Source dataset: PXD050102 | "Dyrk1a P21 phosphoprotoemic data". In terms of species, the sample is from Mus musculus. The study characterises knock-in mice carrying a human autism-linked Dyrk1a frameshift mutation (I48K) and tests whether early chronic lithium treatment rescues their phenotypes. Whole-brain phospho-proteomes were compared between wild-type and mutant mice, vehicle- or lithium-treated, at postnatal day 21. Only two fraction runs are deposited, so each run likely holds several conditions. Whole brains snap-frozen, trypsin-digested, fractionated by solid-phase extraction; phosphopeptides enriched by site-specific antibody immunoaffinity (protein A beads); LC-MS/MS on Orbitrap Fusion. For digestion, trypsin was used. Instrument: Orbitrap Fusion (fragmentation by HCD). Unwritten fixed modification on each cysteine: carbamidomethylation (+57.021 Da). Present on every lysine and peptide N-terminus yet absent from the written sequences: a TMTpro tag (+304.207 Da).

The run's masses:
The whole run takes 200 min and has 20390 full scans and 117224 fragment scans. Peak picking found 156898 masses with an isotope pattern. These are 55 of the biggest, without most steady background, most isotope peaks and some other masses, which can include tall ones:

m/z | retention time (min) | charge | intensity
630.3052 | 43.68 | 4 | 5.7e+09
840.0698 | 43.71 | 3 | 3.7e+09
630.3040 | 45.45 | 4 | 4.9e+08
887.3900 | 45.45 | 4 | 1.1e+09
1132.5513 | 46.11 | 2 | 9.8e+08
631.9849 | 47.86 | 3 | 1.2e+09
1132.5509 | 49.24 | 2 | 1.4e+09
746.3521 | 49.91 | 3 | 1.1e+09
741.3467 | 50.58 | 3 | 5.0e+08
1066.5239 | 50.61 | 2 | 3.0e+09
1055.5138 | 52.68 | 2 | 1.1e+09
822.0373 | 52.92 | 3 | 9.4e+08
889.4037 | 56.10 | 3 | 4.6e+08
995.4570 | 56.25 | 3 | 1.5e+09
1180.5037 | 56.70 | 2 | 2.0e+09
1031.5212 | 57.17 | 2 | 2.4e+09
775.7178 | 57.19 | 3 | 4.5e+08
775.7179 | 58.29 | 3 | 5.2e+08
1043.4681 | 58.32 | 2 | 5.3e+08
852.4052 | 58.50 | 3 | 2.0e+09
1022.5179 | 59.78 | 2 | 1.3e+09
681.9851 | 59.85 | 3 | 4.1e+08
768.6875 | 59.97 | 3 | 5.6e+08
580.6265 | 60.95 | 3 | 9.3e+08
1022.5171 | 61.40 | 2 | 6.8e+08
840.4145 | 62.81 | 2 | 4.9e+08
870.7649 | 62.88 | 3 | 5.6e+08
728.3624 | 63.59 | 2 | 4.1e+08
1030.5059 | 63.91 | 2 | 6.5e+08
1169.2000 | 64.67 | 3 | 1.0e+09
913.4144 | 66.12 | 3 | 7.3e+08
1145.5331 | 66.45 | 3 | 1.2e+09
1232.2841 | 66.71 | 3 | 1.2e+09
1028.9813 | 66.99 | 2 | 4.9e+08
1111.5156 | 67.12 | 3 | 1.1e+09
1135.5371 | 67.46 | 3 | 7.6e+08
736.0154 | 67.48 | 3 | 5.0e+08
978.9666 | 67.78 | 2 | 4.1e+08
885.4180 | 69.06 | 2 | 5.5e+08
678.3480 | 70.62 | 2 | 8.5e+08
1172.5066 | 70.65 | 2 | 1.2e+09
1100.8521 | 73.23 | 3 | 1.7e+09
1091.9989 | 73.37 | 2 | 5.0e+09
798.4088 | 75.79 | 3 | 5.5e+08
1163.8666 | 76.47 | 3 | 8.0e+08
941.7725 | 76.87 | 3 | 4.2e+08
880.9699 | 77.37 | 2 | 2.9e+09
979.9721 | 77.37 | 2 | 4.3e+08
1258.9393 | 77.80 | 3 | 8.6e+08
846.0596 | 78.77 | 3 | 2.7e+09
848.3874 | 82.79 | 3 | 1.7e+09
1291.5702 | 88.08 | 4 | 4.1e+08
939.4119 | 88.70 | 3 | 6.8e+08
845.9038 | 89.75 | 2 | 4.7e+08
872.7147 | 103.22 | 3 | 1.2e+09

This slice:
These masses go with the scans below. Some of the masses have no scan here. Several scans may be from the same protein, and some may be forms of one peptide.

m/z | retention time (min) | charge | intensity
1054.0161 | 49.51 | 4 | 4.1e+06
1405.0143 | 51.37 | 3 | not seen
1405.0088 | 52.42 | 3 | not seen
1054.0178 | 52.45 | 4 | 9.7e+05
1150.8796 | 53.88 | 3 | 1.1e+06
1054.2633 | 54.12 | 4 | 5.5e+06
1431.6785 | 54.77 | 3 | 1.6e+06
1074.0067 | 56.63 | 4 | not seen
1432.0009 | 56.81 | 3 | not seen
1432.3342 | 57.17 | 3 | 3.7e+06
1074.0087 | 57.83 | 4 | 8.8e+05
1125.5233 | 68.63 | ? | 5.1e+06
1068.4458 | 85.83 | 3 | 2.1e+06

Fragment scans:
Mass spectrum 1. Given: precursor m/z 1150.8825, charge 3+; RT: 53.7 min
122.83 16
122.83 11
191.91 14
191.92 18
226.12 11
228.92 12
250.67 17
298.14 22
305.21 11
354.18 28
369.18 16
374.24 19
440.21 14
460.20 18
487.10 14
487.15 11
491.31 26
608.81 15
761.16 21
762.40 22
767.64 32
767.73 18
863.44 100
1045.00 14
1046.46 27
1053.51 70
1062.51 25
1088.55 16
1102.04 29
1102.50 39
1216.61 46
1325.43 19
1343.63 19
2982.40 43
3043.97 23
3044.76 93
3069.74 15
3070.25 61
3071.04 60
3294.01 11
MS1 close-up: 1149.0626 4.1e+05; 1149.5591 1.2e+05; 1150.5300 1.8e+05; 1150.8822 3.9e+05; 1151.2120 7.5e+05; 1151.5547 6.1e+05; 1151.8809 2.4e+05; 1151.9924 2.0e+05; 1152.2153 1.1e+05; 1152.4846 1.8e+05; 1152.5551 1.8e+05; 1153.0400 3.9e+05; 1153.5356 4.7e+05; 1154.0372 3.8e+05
Call: AQEETPQQPEAAAAVTT[+79.9663]PVTPAGHSHPETN
Certainty: 45%
Not ruled out: AQEETPQQPEAAAAVT[+79.9663]TPVTPAGHSHPETN - 10%
The fragments leave the site open.
From: Erythrocyte membrane protein band 4.1 like 1 (Epb41l1, E9PV14), if the peptide is right
Ion assignments (top candidate): internal-PAG 226.12; internal-PEA 298.14; whole tag 305.21; internal-PQQ 354.18; internal-PEAA 369.18; internal-PEAAA 440.21; y4 460.20; b4 762.40; b5 863.44; y10 1046.46; b7 1088.55; b8 1216.61; y13 1343.63

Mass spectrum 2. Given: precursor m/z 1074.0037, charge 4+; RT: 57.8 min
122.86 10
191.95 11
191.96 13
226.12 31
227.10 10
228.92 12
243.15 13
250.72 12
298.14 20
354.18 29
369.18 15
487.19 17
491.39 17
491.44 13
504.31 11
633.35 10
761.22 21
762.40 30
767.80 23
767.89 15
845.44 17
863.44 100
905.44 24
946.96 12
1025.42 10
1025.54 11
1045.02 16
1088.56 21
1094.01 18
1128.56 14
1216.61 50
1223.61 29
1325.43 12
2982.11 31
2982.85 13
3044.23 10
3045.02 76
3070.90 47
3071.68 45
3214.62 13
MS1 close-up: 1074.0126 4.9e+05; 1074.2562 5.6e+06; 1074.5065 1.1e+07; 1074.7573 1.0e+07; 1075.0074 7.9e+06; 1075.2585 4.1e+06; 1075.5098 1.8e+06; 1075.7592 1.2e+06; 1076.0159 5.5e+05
Call: AQEETPQQPEAAAAVTT[+79.9663]PVTPAGHSHPETNS[+79.9663]NEK
Certainty: 10%
Not ruled out: AQEETPQQPEAAAAVTTPVT[+79.9663]PAGHSHPETNS[+79.9663]NEK - 5%; AQEETPQQPEAAAAVTT[+79.9663]PVT[+79.9663]PAGHSHPETNSNEK - 5%; AQEETPQQPEAAAAVTTPVTPAGHS[+79.9663]HPETNS[+79.9663]NEK - 5%
The fragments leave the site open.
From: Erythrocyte membrane protein band 4.1 like 1 (Epb41l1, E9PV14), if the peptide is right
Ion assignments (top candidate): internal-PAG 226.12; internal-PEA 298.14; internal-PQQ 354.18; internal-PEAA 369.18; b2 504.31; b3 633.35; b4 762.40; b5-H2O 845.44; b5 863.44; b7 1088.56; b8 1216.61

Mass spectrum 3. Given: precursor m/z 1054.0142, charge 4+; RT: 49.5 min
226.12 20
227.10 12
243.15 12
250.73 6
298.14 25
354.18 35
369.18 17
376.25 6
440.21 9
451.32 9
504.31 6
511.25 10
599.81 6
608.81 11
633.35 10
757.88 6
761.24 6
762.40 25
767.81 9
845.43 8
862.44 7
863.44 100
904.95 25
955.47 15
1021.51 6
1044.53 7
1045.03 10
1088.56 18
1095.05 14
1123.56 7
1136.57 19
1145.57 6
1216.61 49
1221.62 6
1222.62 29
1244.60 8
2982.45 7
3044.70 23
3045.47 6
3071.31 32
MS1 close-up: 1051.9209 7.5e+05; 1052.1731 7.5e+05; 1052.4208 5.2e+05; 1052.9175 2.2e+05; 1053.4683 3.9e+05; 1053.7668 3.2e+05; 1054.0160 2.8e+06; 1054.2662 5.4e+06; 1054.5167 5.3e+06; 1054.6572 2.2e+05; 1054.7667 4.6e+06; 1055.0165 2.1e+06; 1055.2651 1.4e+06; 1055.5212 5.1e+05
Call: AQEETPQQPEAAAAVTT[+79.9663]PVTPAGHSHPETNSNEK
Certainty: 55%
Not ruled out: AQEETPQQPEAAAAVTTPVT[+79.9663]PAGHSHPETNSNEK - 30%
The fragments leave the site open.
From: Erythrocyte membrane protein band 4.1 like 1 (Epb41l1, E9PV14)
Ion assignments (top candidate): internal-PQ 226.12; internal-PE 227.10; internal-PEA 298.14; internal-PQQ 354.18; internal-PEAA 369.18; b1 376.25; internal-PEAAA 440.21; y1 451.32; b2 504.31; internal-PEAAAA 511.25; b3 633.35; b4 762.40; b5-H2O 845.43; b5 863.44; y14^2+ 904.95; y15^2+ 955.47; y17-H2O^2+ 1044.53; y17-NH3^2+ 1045.03; b7 1088.56; y18-H3PO4^2+ 1095.05; y19-H3PO4^2+ 1145.57; b8 1216.61; y8 1222.62

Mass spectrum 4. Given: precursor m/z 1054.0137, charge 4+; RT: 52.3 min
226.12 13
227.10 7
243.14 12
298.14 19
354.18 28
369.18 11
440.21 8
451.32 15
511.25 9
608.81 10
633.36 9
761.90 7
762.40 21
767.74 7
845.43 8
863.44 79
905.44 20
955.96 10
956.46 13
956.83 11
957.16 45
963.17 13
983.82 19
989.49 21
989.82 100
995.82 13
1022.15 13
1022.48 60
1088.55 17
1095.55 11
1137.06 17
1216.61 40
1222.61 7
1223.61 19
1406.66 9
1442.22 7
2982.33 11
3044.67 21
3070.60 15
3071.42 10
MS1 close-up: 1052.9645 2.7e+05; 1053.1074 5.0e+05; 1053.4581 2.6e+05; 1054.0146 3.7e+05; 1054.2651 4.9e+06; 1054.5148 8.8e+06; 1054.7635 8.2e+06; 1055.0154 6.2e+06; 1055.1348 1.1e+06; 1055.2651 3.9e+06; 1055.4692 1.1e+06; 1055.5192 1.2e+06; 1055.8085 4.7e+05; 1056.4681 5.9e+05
Call: AQEETPQQPEAAAAVTT[+79.9663]PVTPAGHSHPETNSNEK
Certainty: 20%
Not ruled out: AQEETPQQPEAAAAVTTPVT[+79.9663]PAGHSHPETNSNEK - 20%; AQEETPQQPEAAAAVTTPVTPAGHS[+79.9663]HPETNSNEK - 10%; AQEETPQQPEAAAAVT[+79.9663]TPVTPAGHSHPETNSNEK - 5%
The fragments leave the site open.
From: Erythrocyte membrane protein band 4.1 like 1 (Epb41l1, E9PV14), if the peptide is right
Ion assignments (top candidate): internal-PAG 226.12; internal-PEA 298.14; internal-PQQ 354.18; internal-PEAA 369.18; internal-PEAAA 440.21; y1 451.32; internal-PEAAAA 511.25; b3 633.36; b4 762.40; b5-H2O 845.43; b5 863.44; b7 1088.55; b8 1216.61

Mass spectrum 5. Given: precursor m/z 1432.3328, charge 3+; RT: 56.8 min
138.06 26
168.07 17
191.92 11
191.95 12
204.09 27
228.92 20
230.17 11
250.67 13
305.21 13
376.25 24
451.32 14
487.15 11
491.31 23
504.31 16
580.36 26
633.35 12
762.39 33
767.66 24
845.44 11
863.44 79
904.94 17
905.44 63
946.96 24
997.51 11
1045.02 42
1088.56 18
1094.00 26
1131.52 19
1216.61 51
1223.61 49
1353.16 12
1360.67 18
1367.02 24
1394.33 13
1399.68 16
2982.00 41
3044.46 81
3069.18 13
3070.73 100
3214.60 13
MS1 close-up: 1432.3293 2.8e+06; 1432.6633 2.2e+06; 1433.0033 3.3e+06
Call: AQEETPQQPEAAAAVT[+79.9663]T[+79.9663]PVTPAGHSHPETNSN[+0.9840]EK via the M+1 peak
Certainty: 55%
Not ruled out: AQEETPQQPEAAAAVT[+79.9663]T[+79.9663]PVTPAGHSHPETN[+0.9840]SNEK via the M+1 peak - 35%
From: Erythrocyte membrane protein band 4.1 like 1 (Epb41l1, E9PV14)
Ion assignments (top candidate): whole tag 305.21; b1 376.25; y1 451.32; b2 504.31; y2 580.36; b3 633.35; b4 762.39; b5-H2O 845.44; b5 863.44; y14^2+ 905.44; y15-H2O^2+ 946.96; y6 997.51; y17-H2O^2+ 1045.02; b7 1088.56; b8 1216.61; y8 1223.61; y9 1360.67

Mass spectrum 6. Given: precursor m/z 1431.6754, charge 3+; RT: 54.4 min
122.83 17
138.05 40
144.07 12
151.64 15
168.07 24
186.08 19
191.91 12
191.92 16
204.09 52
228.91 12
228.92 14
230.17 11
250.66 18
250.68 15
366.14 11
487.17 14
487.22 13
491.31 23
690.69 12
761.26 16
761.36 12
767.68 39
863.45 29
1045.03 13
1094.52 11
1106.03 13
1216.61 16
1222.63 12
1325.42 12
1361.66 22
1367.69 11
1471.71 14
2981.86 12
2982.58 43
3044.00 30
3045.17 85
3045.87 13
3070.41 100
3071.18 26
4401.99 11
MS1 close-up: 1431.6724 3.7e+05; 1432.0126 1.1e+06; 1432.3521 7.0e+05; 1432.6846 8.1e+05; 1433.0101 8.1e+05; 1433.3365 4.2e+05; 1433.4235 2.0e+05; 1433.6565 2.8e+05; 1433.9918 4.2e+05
Call: AQEETPQQPEAAAAVTT[+79.9663]PVT[+79.9663]PAGHSHPETNSNEK
Certainty: 15%
Not ruled out: AQEETPQQPEAAAAVTT[+79.9663]PVTPAGHS[+79.9663]HPETNSNEK - 15%; AQEETPQQPEAAAAVTTPVT[+79.9663]PAGHS[+79.9663]HPETNSNEK - 10%; AQEETPQQPEAAAAVT[+79.9663]T[+79.9663]PVTPAGHSHPETNSNEK - 5%
The fragments leave the site open.
From: Erythrocyte membrane protein band 4.1 like 1 (Epb41l1, E9PV14), if the peptide is right
Ion assignments (top candidate): b5 863.45; b8 1216.61; y8 1222.63; b27-H3PO4 3070.41

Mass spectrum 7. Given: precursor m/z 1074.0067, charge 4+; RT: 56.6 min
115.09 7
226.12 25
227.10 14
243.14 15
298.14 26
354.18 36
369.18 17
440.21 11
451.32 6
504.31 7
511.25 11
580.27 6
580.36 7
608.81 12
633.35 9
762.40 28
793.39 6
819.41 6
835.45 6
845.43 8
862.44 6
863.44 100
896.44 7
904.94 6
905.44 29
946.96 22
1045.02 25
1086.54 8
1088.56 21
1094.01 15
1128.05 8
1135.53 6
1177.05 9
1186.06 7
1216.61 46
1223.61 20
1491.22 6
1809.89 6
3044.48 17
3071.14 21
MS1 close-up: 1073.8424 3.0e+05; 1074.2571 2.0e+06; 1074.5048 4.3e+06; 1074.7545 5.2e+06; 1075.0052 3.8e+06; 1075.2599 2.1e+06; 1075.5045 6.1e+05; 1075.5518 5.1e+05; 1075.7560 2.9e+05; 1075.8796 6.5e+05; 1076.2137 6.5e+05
Call: AQEETPQQPEAAAAVTT[+79.9663]PVT[+79.9663]PAGHSHPETNSNEK
Certainty: 40%
Not ruled out: AQEETPQQPEAAAAVT[+79.9663]T[+79.9663]PVTPAGHSHPETNSNEK - 10%; AQEETPQQPEAAAAVT[+79.9663]TPVT[+79.9663]PAGHSHPETNSNEK - 10%
The fragments leave the site open.
From: Erythrocyte membrane protein band 4.1 like 1 (Epb41l1, E9PV14), if the peptide is right
Ion assignments (top candidate): internal-PAG 226.12; internal-PEA 298.14; internal-PQQ 354.18; internal-PEAA 369.18; internal-PEAAA 440.21; y1 451.32; b2 504.31; internal-PEAAAA 511.25; internal-PQQPE 580.27; y2 580.36; b3 633.35; b4 762.40; a5 835.45; b5-H2O 845.43; b5 863.44; y14-NH3^2+ 896.44; y14^2+ 904.94; b7 1088.56; b8 1216.61

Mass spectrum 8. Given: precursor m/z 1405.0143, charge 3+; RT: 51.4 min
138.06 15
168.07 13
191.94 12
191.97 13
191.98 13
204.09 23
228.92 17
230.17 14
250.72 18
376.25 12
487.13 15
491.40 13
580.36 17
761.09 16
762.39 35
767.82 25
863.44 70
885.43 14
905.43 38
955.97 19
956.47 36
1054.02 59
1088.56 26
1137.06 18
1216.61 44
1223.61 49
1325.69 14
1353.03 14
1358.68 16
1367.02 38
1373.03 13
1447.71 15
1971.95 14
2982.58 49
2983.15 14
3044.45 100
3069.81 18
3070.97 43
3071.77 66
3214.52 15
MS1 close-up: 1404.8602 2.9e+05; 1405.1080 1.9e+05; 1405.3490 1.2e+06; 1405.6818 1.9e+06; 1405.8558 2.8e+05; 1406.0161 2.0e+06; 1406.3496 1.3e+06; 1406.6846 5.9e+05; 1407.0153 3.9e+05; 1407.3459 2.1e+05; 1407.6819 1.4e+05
Call: AQEETPQQPEAAAAVTTPVTPAGHSHPETNS[+79.9663]NEK
Certainty: 25%
Not ruled out: AQEETPQQPEAAAAVTTPVTPAGHSHPET[+79.9663]NSNEK - 10%; AQEETPQQPEAAAAVTTPVTPAGHS[+79.9663]HPETNSNEK - 5%; AQEETPQQPEAAAAVTT[+79.9663]PVTPAGHSHPETNSNEK - 5%
The fragments leave the site open.
From: Erythrocyte membrane protein band 4.1 like 1 (Epb41l1, E9PV14), if the peptide is right
Ion assignments (top candidate): b1 376.25; y2 580.36; b4 762.39; b5 863.44; b7 1088.56; b8 1216.61; b26-NH3^2+ 1447.71

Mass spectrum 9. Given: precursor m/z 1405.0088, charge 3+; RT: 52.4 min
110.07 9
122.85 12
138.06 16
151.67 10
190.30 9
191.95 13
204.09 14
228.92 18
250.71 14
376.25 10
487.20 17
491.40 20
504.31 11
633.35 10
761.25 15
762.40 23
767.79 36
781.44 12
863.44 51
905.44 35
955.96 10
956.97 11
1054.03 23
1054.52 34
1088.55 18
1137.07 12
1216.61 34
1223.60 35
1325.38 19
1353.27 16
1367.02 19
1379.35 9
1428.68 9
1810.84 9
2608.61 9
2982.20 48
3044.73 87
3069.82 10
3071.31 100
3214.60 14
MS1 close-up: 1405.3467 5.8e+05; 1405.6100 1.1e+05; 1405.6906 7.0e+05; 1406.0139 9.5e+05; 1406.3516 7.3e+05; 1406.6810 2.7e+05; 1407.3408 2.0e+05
Call: AQEETPQQPEAAAAVTTPVTPAGHSHPET[+79.9663]NSNEK
Certainty: 35%
Not ruled out: AQEETPQQPEAAAAVTTPVTPAGHS[+79.9663]HPETNSNEK - 25%; AQEETPQQPEAAAAVTT[+79.9663]PVTPAGHSHPETNSNEK - 10%; AQEETPQQPEAAAAVTTPVT[+79.9663]PAGHSHPETNSNEK - 10%
The fragments leave the site open.
From: Erythrocyte membrane protein band 4.1 like 1 (Epb41l1, E9PV14)
Ion assignments (top candidate): imm. H 110.07; b1 376.25; b2 504.31; b3 633.35; b4 762.40; y4 781.44; b5 863.44; b7 1088.55; b8 1216.61

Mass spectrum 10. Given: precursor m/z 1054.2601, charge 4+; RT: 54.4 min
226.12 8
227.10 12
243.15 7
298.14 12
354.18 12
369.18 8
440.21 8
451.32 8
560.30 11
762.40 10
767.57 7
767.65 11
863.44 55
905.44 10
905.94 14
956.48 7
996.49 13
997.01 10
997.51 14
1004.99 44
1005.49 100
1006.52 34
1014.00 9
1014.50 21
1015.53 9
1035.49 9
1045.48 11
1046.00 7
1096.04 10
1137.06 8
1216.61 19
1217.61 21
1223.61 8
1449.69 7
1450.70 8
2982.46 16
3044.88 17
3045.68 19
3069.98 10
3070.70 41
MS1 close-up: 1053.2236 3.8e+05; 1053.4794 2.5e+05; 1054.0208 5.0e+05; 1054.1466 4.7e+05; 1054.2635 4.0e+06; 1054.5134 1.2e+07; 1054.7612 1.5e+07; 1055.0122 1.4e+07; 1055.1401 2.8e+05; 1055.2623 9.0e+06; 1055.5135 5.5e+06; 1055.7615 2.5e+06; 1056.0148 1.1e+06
Call: AQEETPQQPEAAAAVTTPVT[+79.9663]PAGHSHPETN[+0.9840]SNEK
Certainty: 40%
Not ruled out: AQEETPQQPEAAAAVTTPVT[+79.9663]PAGHSHPETNSN[+0.9840]EK - 20%
From: Erythrocyte membrane protein band 4.1 like 1 (Epb41l1, E9PV14), if the peptide is right
Ion assignments (top candidate): internal-PAG 226.12; internal-PEA 298.14; internal-PQQ 354.18; internal-PEAA 369.18; internal-PEAAA 440.21; y1 451.32; b4 762.40; b5 863.44; y14^2+ 905.44; y14^2+ iso1 905.94; y16-H3PO4^2+ 996.49; y6 997.51; y16^2+ 1045.48; b8 1216.61; b8 iso1 1217.61; y8 1223.61

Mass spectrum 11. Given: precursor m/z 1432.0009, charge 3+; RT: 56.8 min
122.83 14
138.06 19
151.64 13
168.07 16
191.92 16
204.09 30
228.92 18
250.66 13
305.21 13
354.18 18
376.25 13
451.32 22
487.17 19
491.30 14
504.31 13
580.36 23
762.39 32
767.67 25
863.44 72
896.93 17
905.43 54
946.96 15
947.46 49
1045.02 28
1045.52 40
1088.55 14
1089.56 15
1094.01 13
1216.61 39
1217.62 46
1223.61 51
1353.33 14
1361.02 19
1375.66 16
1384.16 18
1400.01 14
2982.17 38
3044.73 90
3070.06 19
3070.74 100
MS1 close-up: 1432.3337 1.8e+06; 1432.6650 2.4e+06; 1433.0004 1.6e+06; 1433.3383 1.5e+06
Call: AQEETPQQPEAAAAVT[+79.9663]TPVTPAGHS[+79.9663]HPETNSN[+0.9840]EK
Certainty: 50%
Not ruled out: AQEETPQQPEAAAAVT[+79.9663]TPVTPAGHS[+79.9663]HPETN[+0.9840]SNEK - 35%
From: Erythrocyte membrane protein band 4.1 like 1 (Epb41l1, E9PV14)
Ion assignments (top candidate): whole tag 305.21; internal-PQQ 354.18; b1 376.25; y1 451.32; b2 504.31; y2 580.36; b4 762.39; b5 863.44; y15-H3PO4^2+ 946.96; y17-H3PO4^2+ 1045.02; y17-H3PO4^2+ iso1 1045.52; b7 1088.55; b7 iso1 1089.56; y17^2+ 1094.01; b8 1216.61; b8 iso1 1217.62; y8 1223.61; b24-NH3^2+ 1375.66; b24^2+ 1384.16

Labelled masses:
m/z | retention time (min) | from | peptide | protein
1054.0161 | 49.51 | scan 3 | AQEETPQQPEAAAAVTT[+79.9663]PVTPAGHSHPETNSNEK (site uncertain) | Epb41l1
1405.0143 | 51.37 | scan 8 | AQEETPQQPEAAAAVTTPVTPAGHSHPETNS[+79.9663]NEK (only a guess) | Epb41l1, if the peptide is right
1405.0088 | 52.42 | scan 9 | AQEETPQQPEAAAAVTTPVTPAGHSHPET[+79.9663]NSNEK (site uncertain) | Epb41l1
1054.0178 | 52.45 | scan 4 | AQEETPQQPEAAAAVTT[+79.9663]PVTPAGHSHPETNSNEK (only a guess) | Epb41l1, if the peptide is right
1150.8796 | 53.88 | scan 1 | AQEETPQQPEAAAAVTT[+79.9663]PVTPAGHSHPETN (only a guess) | Epb41l1, if the peptide is right
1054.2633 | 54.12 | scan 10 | AQEETPQQPEAAAAVTTPVT[+79.9663]PAGHSHPETN[+0.9840]SNEK (only a guess) | Epb41l1, if the peptide is right
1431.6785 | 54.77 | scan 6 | AQEETPQQPEAAAAVTT[+79.9663]PVT[+79.9663]PAGHSHPETNSNEK (only a guess) | Epb41l1, if the peptide is right
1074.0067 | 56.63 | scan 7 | AQEETPQQPEAAAAVTT[+79.9663]PVT[+79.9663]PAGHSHPETNSNEK (only a guess) | Epb41l1, if the peptide is right
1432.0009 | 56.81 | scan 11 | AQEETPQQPEAAAAVT[+79.9663]TPVTPAGHS[+79.9663]HPETNSN[+0.9840]EK (uncertain) | Epb41l1
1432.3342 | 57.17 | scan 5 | AQEETPQQPEAAAAVT[+79.9663]T[+79.9663]PVTPAGHSHPETNSN[+0.9840]EK via the M+1 peak (uncertain) | Epb41l1
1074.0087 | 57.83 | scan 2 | AQEETPQQPEAAAAVTT[+79.9663]PVTPAGHSHPETNS[+79.9663]NEK (only a guess) | Epb41l1, if the peptide is right
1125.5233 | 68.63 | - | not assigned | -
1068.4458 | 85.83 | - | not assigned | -